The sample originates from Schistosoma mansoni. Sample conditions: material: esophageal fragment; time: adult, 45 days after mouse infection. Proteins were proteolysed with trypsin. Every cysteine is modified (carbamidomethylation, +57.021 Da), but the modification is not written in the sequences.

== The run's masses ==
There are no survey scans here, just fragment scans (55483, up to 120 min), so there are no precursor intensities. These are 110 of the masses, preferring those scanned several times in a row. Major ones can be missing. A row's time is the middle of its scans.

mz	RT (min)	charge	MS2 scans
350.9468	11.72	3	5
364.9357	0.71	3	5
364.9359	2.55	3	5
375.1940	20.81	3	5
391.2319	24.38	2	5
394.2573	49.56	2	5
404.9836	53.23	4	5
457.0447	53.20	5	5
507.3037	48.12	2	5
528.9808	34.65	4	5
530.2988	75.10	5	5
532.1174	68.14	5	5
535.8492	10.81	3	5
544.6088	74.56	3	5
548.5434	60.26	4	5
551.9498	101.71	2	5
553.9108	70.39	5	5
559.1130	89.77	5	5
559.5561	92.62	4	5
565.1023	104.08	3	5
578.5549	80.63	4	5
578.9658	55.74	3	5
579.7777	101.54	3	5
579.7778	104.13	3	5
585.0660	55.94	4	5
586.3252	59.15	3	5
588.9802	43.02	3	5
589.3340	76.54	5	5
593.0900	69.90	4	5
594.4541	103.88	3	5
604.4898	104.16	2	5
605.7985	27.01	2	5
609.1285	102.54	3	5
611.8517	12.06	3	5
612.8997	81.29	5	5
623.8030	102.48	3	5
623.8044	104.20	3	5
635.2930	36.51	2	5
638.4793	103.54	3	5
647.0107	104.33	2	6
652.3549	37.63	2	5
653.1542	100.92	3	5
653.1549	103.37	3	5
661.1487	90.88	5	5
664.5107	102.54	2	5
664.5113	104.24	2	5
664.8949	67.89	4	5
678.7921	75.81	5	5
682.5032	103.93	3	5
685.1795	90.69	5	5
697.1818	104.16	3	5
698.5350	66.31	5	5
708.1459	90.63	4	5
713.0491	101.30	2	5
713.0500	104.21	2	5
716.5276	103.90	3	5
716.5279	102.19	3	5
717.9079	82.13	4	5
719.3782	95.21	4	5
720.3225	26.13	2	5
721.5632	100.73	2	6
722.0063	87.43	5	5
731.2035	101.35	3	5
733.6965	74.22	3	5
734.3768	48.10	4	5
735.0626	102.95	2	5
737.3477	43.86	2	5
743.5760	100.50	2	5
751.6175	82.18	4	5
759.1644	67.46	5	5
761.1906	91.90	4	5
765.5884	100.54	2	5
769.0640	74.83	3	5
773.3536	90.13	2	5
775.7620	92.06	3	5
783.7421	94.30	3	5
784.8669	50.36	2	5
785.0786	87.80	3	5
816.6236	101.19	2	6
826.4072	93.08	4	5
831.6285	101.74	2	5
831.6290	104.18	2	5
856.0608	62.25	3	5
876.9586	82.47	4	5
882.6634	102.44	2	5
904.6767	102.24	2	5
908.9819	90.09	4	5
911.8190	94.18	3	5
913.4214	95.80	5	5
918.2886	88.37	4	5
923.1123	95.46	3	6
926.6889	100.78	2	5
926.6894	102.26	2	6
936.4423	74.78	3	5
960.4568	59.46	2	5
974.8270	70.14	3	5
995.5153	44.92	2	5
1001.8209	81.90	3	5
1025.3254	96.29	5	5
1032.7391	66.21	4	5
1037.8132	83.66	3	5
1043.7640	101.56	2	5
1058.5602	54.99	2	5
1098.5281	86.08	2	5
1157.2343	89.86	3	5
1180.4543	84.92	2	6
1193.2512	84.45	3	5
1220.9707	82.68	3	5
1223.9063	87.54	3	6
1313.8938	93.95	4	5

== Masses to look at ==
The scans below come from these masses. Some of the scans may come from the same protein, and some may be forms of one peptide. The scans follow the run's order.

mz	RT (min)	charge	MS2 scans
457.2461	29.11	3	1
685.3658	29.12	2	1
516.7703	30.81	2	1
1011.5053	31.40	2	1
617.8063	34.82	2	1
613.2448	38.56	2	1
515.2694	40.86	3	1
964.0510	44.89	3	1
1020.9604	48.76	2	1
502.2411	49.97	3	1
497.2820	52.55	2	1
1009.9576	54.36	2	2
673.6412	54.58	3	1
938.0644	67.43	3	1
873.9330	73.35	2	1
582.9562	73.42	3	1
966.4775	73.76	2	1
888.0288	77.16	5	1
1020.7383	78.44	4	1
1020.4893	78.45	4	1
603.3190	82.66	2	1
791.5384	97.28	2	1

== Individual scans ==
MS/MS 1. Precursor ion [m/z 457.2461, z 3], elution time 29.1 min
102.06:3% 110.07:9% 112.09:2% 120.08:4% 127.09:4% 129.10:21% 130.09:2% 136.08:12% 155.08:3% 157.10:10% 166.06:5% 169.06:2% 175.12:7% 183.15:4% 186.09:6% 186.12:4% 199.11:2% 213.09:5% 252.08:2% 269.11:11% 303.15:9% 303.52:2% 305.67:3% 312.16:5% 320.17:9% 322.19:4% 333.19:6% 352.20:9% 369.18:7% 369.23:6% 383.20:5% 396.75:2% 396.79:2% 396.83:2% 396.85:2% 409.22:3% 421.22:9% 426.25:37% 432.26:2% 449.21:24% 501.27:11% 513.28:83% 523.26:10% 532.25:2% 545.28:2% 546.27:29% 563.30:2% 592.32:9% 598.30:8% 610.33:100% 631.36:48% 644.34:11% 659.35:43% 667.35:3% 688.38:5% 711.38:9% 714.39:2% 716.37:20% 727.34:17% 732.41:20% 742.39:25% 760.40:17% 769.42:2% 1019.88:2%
Top candidate: YREPITPSGPPR
Confidence in the match: 0.99
Close rivals: nothing close
Protein: Putative rna binding motif protein 4,lark (G4V7B4)
Peaks accounted for:
- 102.06: imm(E)
- 112.09: imm(R-NH3)
- 127.09: GP-CO internal
- 136.08: imm(Y)
- 155.08: GP internal
- 175.12: y1
- 199.11: TP internal
- 303.15: b2-NH3
- 305.67: y6++
- 320.17: b2
- 352.20: y3-NH3
- 369.23: y3
- 383.20: REP internal
- 409.22: y4-NH3
- 421.22: a3
- 426.25: y4
- 449.21: b3
- 513.28: y5
- 546.27: b4
- 592.32: y6-H2O
- 610.33: y6
- 631.36: a5
- 659.35: b5
- 711.38: y7
- 732.41: a6
- 742.39: b6-H2O
- 760.40: b6

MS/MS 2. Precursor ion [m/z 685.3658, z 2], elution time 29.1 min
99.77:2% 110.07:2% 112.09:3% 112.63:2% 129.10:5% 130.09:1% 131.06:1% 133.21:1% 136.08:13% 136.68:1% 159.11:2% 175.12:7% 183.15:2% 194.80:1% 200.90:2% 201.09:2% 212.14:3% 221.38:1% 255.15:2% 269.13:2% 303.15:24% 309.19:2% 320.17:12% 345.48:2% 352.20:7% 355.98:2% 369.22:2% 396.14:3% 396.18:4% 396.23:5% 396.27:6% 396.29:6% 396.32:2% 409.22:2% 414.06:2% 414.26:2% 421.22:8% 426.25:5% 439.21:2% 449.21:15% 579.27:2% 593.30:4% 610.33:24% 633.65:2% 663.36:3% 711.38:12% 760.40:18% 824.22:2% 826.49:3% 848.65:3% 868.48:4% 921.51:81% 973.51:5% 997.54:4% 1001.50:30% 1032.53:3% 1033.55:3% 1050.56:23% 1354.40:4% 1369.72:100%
Same neutral mass as scan 1, at another charge and at about the same time. Recurring here: that scan's b2, b3, b6, y1, y3, y4, y6 and y7.
Top candidate: YREPITPSGPPR
Confidence in the match: 0.99
Close rivals: nothing close
Protein: Putative rna binding motif protein 4,lark (G4V7B4)
Peaks accounted for:
- 112.09: imm(R-NH3)
- 136.08: imm(Y)
- 175.12: y1
- 255.15: y2-NH3
- 303.15: b2-NH3
- 320.17: b2
- 352.20: y3-NH3
- 369.22: y3
- 409.22: y4-NH3
- 421.22: a3
- 426.25: y4
- 449.21: b3
- 593.30: y6-NH3
- 610.33: y6
- 711.38: y7
- 760.40: b6
- 921.51: y9
- 973.51: a9
- 1001.50: b9
- 1050.56: y10
- 1369.72: parent

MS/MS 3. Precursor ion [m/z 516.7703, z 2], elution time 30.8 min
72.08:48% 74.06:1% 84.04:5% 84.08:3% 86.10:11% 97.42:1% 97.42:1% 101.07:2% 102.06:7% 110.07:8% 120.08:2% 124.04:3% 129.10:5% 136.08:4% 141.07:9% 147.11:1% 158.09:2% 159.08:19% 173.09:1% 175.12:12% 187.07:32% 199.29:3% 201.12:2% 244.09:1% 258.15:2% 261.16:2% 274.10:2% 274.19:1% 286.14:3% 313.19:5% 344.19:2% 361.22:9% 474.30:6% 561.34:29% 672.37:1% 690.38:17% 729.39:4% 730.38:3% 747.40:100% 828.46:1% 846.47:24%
Top candidate: GEVGESISVR
Confidence in the match: 0.99
Close rivals: nothing close
Protein: Venom allergen-like (VAL) 11 protein (G4VC56)
Peaks accounted for:
- 72.08: imm(V)
- 84.04: imm(E-H2O)
- 86.10: imm(L/I)
- 102.06: imm(E)
- 158.09: y1-NH3
- 159.08: a2
- 175.12: y1
- 187.07: b2
- 201.12: SI internal
- 258.15: a3
- 274.10: GES internal
- 274.19: y2
- 286.14: b3
- 344.19: y3-NH3
- 361.22: y3
- 474.30: y4
- 561.34: y5
- 672.37: y6-H2O
- 690.38: y6
- 729.39: y7-H2O
- 730.38: y7-NH3
- 747.40: y7
- 828.46: y8-H2O
- 846.47: y8

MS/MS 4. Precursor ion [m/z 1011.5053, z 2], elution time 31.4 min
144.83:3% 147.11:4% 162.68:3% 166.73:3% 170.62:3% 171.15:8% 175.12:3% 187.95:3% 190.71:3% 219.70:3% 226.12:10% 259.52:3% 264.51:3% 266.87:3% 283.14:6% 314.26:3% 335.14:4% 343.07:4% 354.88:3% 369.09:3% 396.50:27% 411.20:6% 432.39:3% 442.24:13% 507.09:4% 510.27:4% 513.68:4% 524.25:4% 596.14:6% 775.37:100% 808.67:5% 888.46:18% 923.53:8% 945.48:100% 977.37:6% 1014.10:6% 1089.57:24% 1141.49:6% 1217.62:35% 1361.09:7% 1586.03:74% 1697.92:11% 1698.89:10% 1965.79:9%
Top candidate: no reliable match

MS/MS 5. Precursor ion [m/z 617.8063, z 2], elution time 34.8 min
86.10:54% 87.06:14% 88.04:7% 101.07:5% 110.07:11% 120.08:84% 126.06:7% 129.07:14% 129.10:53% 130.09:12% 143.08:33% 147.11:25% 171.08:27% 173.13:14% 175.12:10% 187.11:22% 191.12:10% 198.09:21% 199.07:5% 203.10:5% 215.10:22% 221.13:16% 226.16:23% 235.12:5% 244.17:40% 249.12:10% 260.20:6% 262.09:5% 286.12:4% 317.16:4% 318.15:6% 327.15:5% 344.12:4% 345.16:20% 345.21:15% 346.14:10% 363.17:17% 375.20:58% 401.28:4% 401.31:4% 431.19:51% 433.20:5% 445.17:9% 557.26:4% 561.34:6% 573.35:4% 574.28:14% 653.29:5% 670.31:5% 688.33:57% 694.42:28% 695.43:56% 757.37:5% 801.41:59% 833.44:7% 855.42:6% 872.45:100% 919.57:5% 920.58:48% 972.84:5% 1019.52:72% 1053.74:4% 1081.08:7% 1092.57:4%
Top candidate: NTFALNNDTPK
Confidence in the match: 0.99
Close rivals: nothing close
Protein: Venom allergen-like (VAL) 11 protein (G4VC56)
Peaks accounted for:
- 86.10: imm(L/I)
- 87.06: a1
- 88.04: imm(D)
- 120.08: imm(F)
- 129.10: y1-H2O
- 130.09: y1-NH3
- 147.11: y1
- 198.09: b2-H2O
- 199.07: b2-NH3
- 221.13: TF-CO internal
- 226.16: y2-H2O
- 244.17: y2
- 249.12: TF internal
- 344.12: NND internal
- 345.16: b3-H2O
- 345.21: y3
- 346.14: b3-NH3
- 363.17: b3
- 445.17: NNDT internal
- 557.26: y5-NH3
- 574.28: y5
- 670.31: y6-H2O
- 688.33: y6
- 757.37: b7-H2O
- 801.41: y7
- 855.42: y8-NH3
- 872.45: y8
- 1019.52: y9

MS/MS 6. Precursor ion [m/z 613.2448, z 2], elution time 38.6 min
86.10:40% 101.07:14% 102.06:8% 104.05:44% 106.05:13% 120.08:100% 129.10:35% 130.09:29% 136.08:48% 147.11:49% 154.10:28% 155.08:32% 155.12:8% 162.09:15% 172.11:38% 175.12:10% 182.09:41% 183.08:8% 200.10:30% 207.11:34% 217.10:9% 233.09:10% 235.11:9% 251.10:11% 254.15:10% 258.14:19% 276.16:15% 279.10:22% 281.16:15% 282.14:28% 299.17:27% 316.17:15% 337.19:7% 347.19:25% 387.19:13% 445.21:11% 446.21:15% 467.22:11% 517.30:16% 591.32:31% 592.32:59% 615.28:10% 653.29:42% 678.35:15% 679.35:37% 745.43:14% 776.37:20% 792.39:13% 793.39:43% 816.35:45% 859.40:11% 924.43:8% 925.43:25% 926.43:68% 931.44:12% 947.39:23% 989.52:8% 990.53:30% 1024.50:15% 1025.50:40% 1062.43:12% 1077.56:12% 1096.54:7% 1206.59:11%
Top candidate: YDMYGEYER
Confidence in the match: 0.95
Close rivals: nothing close
Protein: Putative rna binding motif protein 4,lark (G4V7B4)
Peaks accounted for:
- 102.06: imm(E)
- 104.05: imm(M)
- 136.08: imm(Y)
- 175.12: y1
- 251.10: a2
- 279.10: b2
- 467.22: y3
- 653.29: y5
- 816.35: y6
- 947.39: y7
- 1062.43: y8

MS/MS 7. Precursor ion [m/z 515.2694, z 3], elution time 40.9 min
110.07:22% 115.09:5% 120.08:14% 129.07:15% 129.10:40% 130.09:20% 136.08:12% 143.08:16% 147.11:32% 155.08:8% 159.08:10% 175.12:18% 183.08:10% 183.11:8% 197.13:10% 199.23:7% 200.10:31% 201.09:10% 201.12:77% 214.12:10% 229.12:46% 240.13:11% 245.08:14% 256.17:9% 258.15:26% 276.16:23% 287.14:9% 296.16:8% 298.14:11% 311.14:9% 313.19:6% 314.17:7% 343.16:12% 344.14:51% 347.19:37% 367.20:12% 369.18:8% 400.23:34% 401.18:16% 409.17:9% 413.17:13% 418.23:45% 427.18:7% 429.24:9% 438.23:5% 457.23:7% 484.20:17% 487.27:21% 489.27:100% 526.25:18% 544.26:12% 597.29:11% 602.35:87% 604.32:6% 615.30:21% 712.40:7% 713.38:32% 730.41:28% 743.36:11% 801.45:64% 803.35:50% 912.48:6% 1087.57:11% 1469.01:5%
Top candidate: VEDISAQAQIAAAEK
Confidence in the match: 0.99
Close rivals: nothing close
Protein: Putative nascent polypeptide associated complex alpha subunit (Nac alpha) (G4VGM8)
Peaks accounted for:
- 115.09: AA-CO internal
- 129.10: y1-H2O
- 130.09: y1-NH3
- 143.08: AA internal
- 147.11: y1
- 159.08: SA internal
- 183.08: AE-H2O internal
- 200.10: AQ internal
- 201.09: AE internal
- 201.12: a2
- 214.12: AAA internal
- 229.12: b2
- 245.08: ED internal
- 256.17: IAA internal
- 258.15: y2-H2O
- 276.16: y2
- 287.14: SAQ internal
- 313.19: AQI internal
- 343.16: AAAE internal
- 344.14: b3
- 347.19: y3
- 418.23: y4
- 429.24: a4
- 457.23: b4
- 489.27: y5
- 526.25: b5-H2O
- 544.26: b5
- 597.29: b6-H2O
- 602.35: y6
- 615.30: b6
- 712.40: y7-H2O
- 713.38: y7-NH3
- 730.41: y7
- 743.36: b7
- 801.45: y8
- 912.48: y9-NH3
- 1087.57: y11

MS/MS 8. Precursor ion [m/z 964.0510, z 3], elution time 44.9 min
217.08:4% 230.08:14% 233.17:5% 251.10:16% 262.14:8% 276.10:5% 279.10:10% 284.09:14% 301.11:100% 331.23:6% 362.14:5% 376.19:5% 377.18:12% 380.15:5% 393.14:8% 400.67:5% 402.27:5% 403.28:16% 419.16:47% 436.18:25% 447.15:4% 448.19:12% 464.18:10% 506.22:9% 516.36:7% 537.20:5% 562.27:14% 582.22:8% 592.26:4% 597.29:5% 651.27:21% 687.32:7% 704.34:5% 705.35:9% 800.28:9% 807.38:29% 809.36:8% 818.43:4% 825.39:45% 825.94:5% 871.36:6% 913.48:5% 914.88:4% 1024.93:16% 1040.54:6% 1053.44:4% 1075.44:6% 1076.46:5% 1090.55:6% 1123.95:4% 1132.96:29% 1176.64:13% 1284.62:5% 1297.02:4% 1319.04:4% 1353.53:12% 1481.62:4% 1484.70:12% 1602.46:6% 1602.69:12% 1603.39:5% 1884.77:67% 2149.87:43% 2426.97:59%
Top candidate: ANDYYDTYGSYSSGNYEDYRESDR
Confidence in the match: 0.90
Close rivals: nothing close
Protein: Putative rna binding motif protein 4,lark (G4V7B4)
Peaks accounted for:
- 217.08: DT internal
- 230.08: ND internal
- 251.10: SY internal
- 279.10: DY internal
- 284.09: b3-NH3
- 301.11: b3
- 362.14: YDT-H2O internal
- 377.18: y3
- 380.15: YDT internal
- 393.14: NDY internal
- 436.18: a4
- 447.15: b4-NH3
- 464.18: b4
- 506.22: y4
- 807.38: y6-H2O
- 825.39: y6
- 1123.95: y19-NH3++
- 1884.77: y16
- 2426.97: y20

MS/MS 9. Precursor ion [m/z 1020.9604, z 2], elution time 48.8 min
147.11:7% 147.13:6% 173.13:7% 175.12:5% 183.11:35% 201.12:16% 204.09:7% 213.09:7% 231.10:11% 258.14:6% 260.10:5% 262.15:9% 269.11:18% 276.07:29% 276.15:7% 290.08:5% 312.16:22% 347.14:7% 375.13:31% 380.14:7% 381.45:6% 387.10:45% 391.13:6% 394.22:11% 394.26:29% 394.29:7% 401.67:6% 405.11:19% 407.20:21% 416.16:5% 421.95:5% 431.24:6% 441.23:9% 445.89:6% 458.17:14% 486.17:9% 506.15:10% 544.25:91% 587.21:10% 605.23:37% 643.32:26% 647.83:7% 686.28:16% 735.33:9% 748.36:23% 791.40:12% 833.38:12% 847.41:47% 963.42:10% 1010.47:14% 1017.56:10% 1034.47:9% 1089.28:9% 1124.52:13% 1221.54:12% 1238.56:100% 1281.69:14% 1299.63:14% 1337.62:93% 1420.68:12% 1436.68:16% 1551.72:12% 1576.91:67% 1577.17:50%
Top candidate: VTECDVVNNYGFVHMEK
Confidence in the match: 0.99
Close rivals: nothing close
Protein: Putative rna binding motif protein 4,lark (G4V7B4)
Peaks accounted for:
- 147.11: y1
- 173.13: a2
- 183.11: b2-H2O
- 201.12: b2
- 213.09: TE-H2O internal
- 231.10: TE internal
- 258.14: y2-H2O
- 269.11: HM internal
- 276.07: CD internal
- 276.15: y2
- 290.08: EC internal
- 312.16: b3-H2O
- 375.13: CDV internal
- 387.10: ECD-H2O internal
- 391.13: TEC internal
- 405.11: ECD internal
- 407.20: y3
- 441.23: GFVH internal
- 506.15: TECD internal
- 544.25: y4
- 587.21: b5-H2O
- 605.23: b5
- 643.32: y5
- 686.28: b6-H2O
- 847.41: y7
- 1010.47: y8
- 1124.52: y9
- 1221.54: y10-NH3
- 1238.56: y10
- 1337.62: y11
- 1436.68: y12
- 1551.72: y13

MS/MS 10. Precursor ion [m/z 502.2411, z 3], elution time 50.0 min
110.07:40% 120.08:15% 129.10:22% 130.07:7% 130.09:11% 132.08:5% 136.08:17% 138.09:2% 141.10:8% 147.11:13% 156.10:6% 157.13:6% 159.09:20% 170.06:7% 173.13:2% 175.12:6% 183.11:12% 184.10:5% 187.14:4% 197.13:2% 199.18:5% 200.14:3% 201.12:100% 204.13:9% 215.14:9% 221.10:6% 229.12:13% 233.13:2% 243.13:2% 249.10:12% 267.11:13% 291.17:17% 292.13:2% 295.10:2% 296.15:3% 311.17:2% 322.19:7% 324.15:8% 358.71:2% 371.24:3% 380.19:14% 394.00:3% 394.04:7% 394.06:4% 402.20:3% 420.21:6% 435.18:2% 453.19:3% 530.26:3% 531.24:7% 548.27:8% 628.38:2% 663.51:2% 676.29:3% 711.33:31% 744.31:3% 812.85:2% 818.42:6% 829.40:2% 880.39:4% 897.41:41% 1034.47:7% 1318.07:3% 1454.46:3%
Top candidate: DLIEHWYQESGK
Confidence in the match: 0.99
Close rivals: nothing close
Protein: Venom allergen-like (VAL) 11 protein (G4VC56)
Peaks accounted for:
- 110.07: imm(H)
- 129.10: y1-H2O
- 130.09: y1-NH3
- 136.08: imm(Y)
- 147.11: y1
- 159.09: imm(W)
- 201.12: a2
- 204.13: y2
- 215.14: IE-CO internal
- 229.12: b2
- 243.13: IE internal
- 249.10: EH-H2O internal
- 267.11: EH internal
- 291.17: y3
- 292.13: YQ internal
- 296.15: HW-CO internal
- 324.15: HW internal
- 380.19: IEH internal
- 402.20: y4-H2O
- 420.21: y4
- 435.18: EHW-H2O internal
- 453.19: EHW internal
- 530.26: y5-H2O
- 531.24: y5-NH3
- 548.27: y5
- 711.33: y6
- 880.39: y7-NH3
- 897.41: y7
- 1034.47: y8

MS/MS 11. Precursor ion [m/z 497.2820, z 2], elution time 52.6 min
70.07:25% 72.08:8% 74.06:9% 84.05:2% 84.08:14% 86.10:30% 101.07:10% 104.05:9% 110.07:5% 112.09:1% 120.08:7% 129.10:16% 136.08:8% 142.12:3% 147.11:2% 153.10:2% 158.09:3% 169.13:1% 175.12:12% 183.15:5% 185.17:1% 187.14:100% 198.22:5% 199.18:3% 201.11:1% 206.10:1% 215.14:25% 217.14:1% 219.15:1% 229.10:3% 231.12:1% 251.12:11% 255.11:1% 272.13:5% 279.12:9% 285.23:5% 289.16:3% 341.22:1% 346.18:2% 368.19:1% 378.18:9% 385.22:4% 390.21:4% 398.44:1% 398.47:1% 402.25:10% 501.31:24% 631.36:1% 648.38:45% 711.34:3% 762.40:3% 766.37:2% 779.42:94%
Top candidate: TIMFVINR
Confidence in the match: 0.99
Close rivals: nothing close
Protein: Putative nascent polypeptide associated complex alpha subunit (Nac alpha) (G4VGM8)
Peaks accounted for:
- 72.08: imm(V)
- 74.06: a1
- 86.10: imm(L/I)
- 104.05: imm(M)
- 112.09: imm(R-NH3)
- 120.08: imm(F)
- 158.09: y1-NH3
- 175.12: y1
- 187.14: a2
- 215.14: b2
- 251.12: MF-CO internal
- 272.13: y2-NH3
- 279.12: MF internal
- 289.16: y2
- 346.18: b3
- 378.18: MFV internal
- 385.22: y3-NH3
- 402.25: y3
- 501.31: y4
- 631.36: y5-NH3
- 648.38: y5
- 762.40: y6-NH3
- 779.42: y6

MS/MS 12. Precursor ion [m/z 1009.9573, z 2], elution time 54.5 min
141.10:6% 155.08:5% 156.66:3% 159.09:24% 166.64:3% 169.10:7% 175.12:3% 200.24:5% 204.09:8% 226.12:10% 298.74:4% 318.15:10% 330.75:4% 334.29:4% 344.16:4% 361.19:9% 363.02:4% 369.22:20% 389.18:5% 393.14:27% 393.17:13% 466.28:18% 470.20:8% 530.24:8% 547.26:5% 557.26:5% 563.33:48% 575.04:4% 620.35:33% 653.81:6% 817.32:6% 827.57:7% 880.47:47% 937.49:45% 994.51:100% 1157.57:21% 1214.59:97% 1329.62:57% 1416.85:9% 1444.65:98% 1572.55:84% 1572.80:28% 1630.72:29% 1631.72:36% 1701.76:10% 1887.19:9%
Top candidate: YGPAWDDGYGGPYGPPPPR
Confidence in the match: 0.99
Close rivals: nothing close
Protein: Putative rna binding motif protein 4,lark (G4V7B4)
Peaks accounted for:
- 141.10: PA-CO internal
- 155.08: GP internal
- 159.09: imm(W)
- 169.10: PA internal
- 175.12: y1
- 226.12: GPA internal
- 318.15: b3
- 361.19: a4
- 369.22: y3
- 389.18: b4
- 393.14: DGYG internal
- 466.28: y4
- 470.20: PAWD internal
- 563.33: y5
- 620.35: y6
- 880.47: y8
- 937.49: y9
- 994.51: y10
- 1157.57: y11
- 1214.59: y12
- 1329.62: y13
- 1444.65: y14
- 1630.72: y15
- 1631.72: y15 isotope
- 1701.76: y16

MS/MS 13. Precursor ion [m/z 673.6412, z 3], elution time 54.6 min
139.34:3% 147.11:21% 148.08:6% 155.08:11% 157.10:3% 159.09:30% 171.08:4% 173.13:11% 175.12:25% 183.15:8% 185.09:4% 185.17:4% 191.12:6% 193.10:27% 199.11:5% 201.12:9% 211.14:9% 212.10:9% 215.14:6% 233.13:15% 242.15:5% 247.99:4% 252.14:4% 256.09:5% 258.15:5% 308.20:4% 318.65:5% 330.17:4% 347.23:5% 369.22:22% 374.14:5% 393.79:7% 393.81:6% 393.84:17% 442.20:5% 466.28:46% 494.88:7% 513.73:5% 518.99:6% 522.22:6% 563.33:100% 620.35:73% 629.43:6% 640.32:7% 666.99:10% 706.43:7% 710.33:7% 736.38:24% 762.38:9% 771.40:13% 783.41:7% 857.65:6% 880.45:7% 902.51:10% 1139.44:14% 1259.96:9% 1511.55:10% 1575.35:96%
The same neutral mass as scan 12, in a different charge state and at about the same time. Recurring here: scan 12's y1, y3, y4, y5 and y6.
Top candidate: YGPAWDDGYGGPYGPPPPR
Confidence in the match: 0.90
Close rivals: nothing close
Protein: Putative rna binding motif protein 4,lark (G4V7B4)
Peaks accounted for:
- 155.08: GP internal
- 159.09: imm(W)
- 175.12: y1
- 193.10: a2
- 212.10: GGP internal
- 252.14: GPP internal
- 369.22: y3
- 466.28: y4
- 563.33: y5
- 620.35: y6
- 783.41: y7
- 1139.44: b11

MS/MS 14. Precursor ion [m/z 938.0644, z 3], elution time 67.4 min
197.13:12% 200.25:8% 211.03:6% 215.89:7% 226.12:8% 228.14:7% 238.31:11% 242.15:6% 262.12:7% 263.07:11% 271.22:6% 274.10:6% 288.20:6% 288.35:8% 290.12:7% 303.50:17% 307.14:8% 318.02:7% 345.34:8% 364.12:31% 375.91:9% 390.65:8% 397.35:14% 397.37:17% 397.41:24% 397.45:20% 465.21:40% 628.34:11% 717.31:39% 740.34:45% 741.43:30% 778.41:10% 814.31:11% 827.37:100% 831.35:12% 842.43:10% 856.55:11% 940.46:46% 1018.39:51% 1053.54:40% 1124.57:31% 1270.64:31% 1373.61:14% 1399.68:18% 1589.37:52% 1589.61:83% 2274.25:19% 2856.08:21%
Top candidate: none found

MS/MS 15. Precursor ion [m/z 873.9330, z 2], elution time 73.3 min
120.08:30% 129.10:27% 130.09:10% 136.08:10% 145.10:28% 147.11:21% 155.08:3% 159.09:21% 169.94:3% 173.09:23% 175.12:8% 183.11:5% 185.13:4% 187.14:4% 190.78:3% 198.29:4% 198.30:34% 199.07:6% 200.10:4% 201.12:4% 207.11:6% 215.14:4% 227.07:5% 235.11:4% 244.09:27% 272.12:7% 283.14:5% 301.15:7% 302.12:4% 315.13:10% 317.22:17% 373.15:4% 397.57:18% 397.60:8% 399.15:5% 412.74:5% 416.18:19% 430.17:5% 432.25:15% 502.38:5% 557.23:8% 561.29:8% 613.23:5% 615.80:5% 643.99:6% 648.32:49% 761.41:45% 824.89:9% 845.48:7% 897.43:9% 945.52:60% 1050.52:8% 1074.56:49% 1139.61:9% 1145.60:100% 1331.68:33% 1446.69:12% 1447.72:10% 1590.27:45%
Top candidate: TAQDWAEALLSEDGIK
Confidence in the match: 0.99
Close rivals: nothing close
Protein: Venom allergen-like (VAL) 11 protein (G4VC56)
Peaks accounted for:
- 129.10: y1-H2O
- 130.09: y1-NH3
- 145.10: a2
- 147.11: y1
- 155.08: b2-H2O
- 159.09: imm(W)
- 173.09: b2
- 183.11: LS-H2O internal
- 185.13: AL internal
- 200.10: AQ internal
- 201.12: LS internal
- 244.09: QD internal
- 272.12: AEA internal
- 283.14: b3-H2O
- 301.15: b3
- 302.12: DW internal
- 315.13: AQD internal
- 317.22: y3
- 373.15: DWA internal
- 399.15: b4-NH3
- 416.18: b4
- 430.17: QDW internal
- 432.25: y4
- 561.29: y5
- 648.32: y6
- 761.41: y7
- 945.52: y9
- 1074.56: y10
- 1145.60: y11
- 1331.68: y12

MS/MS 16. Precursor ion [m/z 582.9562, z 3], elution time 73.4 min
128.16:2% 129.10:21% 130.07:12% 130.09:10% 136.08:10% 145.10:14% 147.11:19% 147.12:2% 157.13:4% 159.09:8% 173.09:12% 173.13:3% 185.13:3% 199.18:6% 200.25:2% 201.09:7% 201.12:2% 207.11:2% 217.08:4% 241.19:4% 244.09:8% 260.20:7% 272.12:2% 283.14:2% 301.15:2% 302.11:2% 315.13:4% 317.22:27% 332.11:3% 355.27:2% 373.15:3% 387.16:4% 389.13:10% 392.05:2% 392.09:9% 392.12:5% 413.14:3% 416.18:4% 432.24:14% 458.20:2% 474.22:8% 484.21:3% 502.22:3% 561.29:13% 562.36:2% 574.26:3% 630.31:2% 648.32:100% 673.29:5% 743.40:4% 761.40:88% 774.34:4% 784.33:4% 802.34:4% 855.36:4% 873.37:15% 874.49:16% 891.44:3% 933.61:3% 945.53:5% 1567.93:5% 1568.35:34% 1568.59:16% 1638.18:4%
Same neutral mass as scan 15, in a different charge state and at about the same time. The peaks in common include scan 15's b4, y1, y3, y4, y5, y6, y7 and y9.
Top candidate: TAQDWAEALLSEDGIK
Confidence in the match: 0.99
Close rivals: nothing close
Protein: Venom allergen-like (VAL) 11 protein (G4VC56)
Peaks accounted for:
- 129.10: y1-H2O
- 130.09: y1-NH3
- 145.10: a2
- 147.11: y1
- 157.13: AL-CO internal
- 159.09: imm(W)
- 173.09: b2
- 173.13: LS-CO internal
- 185.13: AL internal
- 201.09: AE internal
- 201.12: LS internal
- 217.08: SE internal
- 244.09: QD internal
- 260.20: y2
- 272.12: AEA internal
- 283.14: b3-H2O
- 301.15: b3
- 302.11: DW internal
- 315.13: AQD internal
- 317.22: y3
- 332.11: SED internal
- 373.15: DWA internal
- 387.16: WAE internal
- 389.13: SEDG internal
- 416.18: b4
- 432.24: y4
- 458.20: WAEA internal
- 561.29: y5
- 630.31: y6-H2O
- 648.32: y6
- 673.29: b6
- 743.40: y7-H2O
- 761.40: y7
- 774.34: a7
- 784.33: b7-H2O
- 802.34: b7
- 855.36: b8-H2O
- 873.37: b8
- 874.49: y8
- 945.53: y9

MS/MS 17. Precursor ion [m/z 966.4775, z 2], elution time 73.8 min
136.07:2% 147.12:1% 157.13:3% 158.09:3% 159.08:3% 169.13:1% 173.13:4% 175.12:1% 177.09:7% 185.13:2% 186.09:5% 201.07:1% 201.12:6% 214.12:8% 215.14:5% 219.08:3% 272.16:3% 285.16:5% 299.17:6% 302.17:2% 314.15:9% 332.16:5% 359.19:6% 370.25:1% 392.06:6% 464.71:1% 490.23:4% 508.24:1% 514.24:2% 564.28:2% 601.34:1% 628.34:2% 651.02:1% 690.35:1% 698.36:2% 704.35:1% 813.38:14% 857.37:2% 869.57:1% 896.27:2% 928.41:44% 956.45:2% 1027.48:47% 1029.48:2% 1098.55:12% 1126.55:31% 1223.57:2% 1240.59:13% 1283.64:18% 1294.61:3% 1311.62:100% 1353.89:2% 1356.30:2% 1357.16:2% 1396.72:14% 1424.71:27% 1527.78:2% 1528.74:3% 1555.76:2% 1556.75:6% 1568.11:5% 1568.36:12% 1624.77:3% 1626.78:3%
Top candidate: ALRENNDDVVNAIMSLTG
Confidence in the match: 0.99
Close rivals: nothing close
Protein: Putative nascent polypeptide associated complex alpha subunit (Nac alpha) (G4VGM8)
Peaks accounted for:
- 157.13: a2
- 158.09: NA-CO internal
- 159.08: y2-H2O
- 173.13: SL-CO internal
- 177.09: y2
- 185.13: b2
- 186.09: NA internal
- 201.07: MS-H2O internal
- 201.12: SL internal
- 214.12: VN internal
- 215.14: LT internal
- 219.08: MS internal
- 272.16: y3-H2O
- 285.16: VNA internal
- 299.17: NAI internal
- 302.17: SLT internal
- 314.15: IMS-H2O internal
- 332.16: IMS internal
- 359.19: y4-H2O
- 490.23: y5-H2O
- 508.24: y5
- 514.24: b9++
- 698.36: b6
- 704.35: b13-NH3++
- 813.38: b7
- 928.41: b8
- 1027.48: b9
- 1098.55: a10
- 1126.55: b10
- 1223.57: b11-NH3
- 1240.59: b11
- 1283.64: a12
- 1294.61: b12-NH3
- 1311.62: b12
- 1396.72: a13
- 1424.71: b13
- 1555.76: b14
- 1624.77: b15-H2O

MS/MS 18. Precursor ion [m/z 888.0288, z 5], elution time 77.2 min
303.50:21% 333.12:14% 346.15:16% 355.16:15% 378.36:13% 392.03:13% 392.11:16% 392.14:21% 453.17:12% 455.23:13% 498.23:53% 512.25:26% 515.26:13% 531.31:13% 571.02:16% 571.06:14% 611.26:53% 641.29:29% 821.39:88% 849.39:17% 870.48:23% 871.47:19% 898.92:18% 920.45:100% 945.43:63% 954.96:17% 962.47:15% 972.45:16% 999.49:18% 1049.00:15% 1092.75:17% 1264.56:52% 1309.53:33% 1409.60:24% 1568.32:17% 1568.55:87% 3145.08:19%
Top candidate: SQHGSNPLVLDQNLSNMAQQWADHLLQQSHLSNSGYVYR
Confidence in the match: 0.60
Close rivals: nothing close
Protein: Venom allergen-like (VAL) 11 protein (G4VC56), if the peptide is right
Peaks accounted for:
- 333.12: SNM internal
- 346.15: b7-NH3++
- 611.26: b6
- 821.39: b8
- 920.45: b9
- 945.43: y8

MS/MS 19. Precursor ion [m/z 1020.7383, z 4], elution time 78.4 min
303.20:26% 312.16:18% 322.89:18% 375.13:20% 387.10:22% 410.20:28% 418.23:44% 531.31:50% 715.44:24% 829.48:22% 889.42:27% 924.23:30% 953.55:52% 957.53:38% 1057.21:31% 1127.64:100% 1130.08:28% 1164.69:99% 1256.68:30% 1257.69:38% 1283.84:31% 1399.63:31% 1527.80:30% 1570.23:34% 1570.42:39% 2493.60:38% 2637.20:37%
Top candidate: VTECDVVNNYGFVHMEKESEAEAAIEGLQNAILDGVK selected as M+1
Confidence in the match: 0.30
Close rivals: VTECDVVN[Deamidated]NYGFVHMEKESEAEAAIEGLQNAILDGVK (prob. 0.15); VTECDVVNN[Deamidated]YGFVHMEKESEAEAAIEGLQNAILDGVK (prob. 0.15)
Protein: Putative rna binding motif protein 4,lark (G4V7B4), if the peptide is right
Peaks accounted for (top candidate):
- 303.20: y3
- 312.16: b3-H2O
- 375.13: CDV internal
- 418.23: y4
- 531.31: y5
- 715.44: y7
- 829.48: y8
- 957.53: y9
- 1127.64: y11
- 1256.68: y12
- 1257.69: y12 isotope

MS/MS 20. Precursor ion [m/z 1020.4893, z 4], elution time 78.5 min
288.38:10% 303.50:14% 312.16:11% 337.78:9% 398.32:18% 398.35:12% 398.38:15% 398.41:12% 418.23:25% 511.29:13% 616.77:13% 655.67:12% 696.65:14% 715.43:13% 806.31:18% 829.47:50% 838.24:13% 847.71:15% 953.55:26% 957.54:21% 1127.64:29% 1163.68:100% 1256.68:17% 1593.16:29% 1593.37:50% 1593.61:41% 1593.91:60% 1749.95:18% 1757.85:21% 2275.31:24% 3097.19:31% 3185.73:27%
Top candidate: VTECDVVNNYGFVHMEKESEAEAAIEGLQNAILDGVK
Confidence in the match: 0.60
Close rivals: nothing close
Protein: Putative rna binding motif protein 4,lark (G4V7B4), if the peptide is right
Peaks accounted for:
- 312.16: b3-H2O
- 418.23: y4
- 715.43: y7
- 829.47: y8
- 957.54: y9
- 1127.64: y11
- 1256.68: y12

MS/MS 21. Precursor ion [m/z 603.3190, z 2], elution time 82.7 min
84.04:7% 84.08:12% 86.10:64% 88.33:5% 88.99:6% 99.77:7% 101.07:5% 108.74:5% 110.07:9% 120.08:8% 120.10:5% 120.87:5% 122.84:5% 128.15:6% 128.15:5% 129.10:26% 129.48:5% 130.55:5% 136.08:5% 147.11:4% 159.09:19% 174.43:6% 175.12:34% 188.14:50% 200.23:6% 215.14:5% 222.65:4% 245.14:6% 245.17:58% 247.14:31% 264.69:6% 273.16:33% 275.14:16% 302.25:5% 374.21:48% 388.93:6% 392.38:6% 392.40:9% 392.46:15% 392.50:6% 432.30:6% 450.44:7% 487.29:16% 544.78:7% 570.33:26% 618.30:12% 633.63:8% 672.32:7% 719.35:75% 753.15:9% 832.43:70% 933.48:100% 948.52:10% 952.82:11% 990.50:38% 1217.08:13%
Top candidate: unknown

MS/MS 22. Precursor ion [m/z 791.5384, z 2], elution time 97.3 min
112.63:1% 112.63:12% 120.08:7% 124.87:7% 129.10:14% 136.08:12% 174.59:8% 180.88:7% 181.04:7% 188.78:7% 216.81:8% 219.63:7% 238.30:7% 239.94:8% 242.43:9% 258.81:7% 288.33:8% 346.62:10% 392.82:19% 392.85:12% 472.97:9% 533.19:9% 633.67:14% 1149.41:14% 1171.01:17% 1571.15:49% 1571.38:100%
Top candidate: no peptide assigned

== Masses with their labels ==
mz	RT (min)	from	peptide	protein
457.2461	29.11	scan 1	YREPITPSGPPR	Putative rna binding motif protein 4,lark (G4V7B4)
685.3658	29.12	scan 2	YREPITPSGPPR	Putative rna binding motif protein 4,lark (G4V7B4)
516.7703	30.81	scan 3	GEVGESISVR	Venom allergen-like (VAL) 11 protein (G4VC56)
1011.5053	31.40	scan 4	unassigned	-
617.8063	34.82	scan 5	NTFALNNDTPK	Venom allergen-like (VAL) 11 protein (G4VC56)
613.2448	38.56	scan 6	YDMYGEYER	Putative rna binding motif protein 4,lark (G4V7B4)
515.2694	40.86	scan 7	VEDISAQAQIAAAEK	Putative nascent polypeptide associated complex alpha subunit (Nac alpha) (G4VGM8)
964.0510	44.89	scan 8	ANDYYDTYGSYSSGNYEDYRESDR	Putative rna binding motif protein 4,lark (G4V7B4)
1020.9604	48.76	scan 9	VTECDVVNNYGFVHMEK	Putative rna binding motif protein 4,lark (G4V7B4)
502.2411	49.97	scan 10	DLIEHWYQESGK	Venom allergen-like (VAL) 11 protein (G4VC56)
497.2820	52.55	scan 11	TIMFVINR	Putative nascent polypeptide associated complex alpha subunit (Nac alpha) (G4VGM8)
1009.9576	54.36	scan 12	YGPAWDDGYGGPYGPPPPR	Putative rna binding motif protein 4,lark (G4V7B4)
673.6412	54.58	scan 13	YGPAWDDGYGGPYGPPPPR	Putative rna binding motif protein 4,lark (G4V7B4)
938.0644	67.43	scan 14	unassigned	-
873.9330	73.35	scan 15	TAQDWAEALLSEDGIK	Venom allergen-like (VAL) 11 protein (G4VC56)
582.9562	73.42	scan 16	TAQDWAEALLSEDGIK	Venom allergen-like (VAL) 11 protein (G4VC56)
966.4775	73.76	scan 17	ALRENNDDVVNAIMSLTG	Putative nascent polypeptide associated complex alpha subunit (Nac alpha) (G4VGM8)
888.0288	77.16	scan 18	SQHGSNPLVLDQNLSNMAQQWADHLLQQSHLSNSGYVYR (uncertain)	Venom allergen-like (VAL) 11 protein (G4VC56), if the peptide is right
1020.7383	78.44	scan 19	VTECDVVNNYGFVHMEKESEAEAAIEGLQNAILDGVK selected as M+1 (only a guess)	Putative rna binding motif protein 4,lark (G4V7B4), if the peptide is right
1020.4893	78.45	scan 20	VTECDVVNNYGFVHMEKESEAEAAIEGLQNAILDGVK (uncertain)	Putative rna binding motif protein 4,lark (G4V7B4), if the peptide is right
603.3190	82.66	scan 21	unassigned	-
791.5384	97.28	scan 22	unassigned	-

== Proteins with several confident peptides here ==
- Scans 1, 2, 6, 8, 9, 12 and 13: 5 peptides of Putative rna binding motif protein 4,lark (G4V7B4). These scans cover residues 28-44, 117-135 and 207-251 of its 286 residues. Scans 19 and 20 may belong here too.
- Scans 3, 5, 10, 15 and 16: 4 peptides of Venom allergen-like (VAL) 11 protein (G4VC56). These scans cover residues 36-51, 59-68, 163-173 and 339-350 of its 423 residues. Scan 18 may belong here too.
- Scans 7, 11 and 17: 3 peptides of Putative nascent polypeptide associated complex alpha subunit (Nac alpha) (G4VGM8). These scans cover residues 85-92, 112-126 and 193-210 of its 210 residues.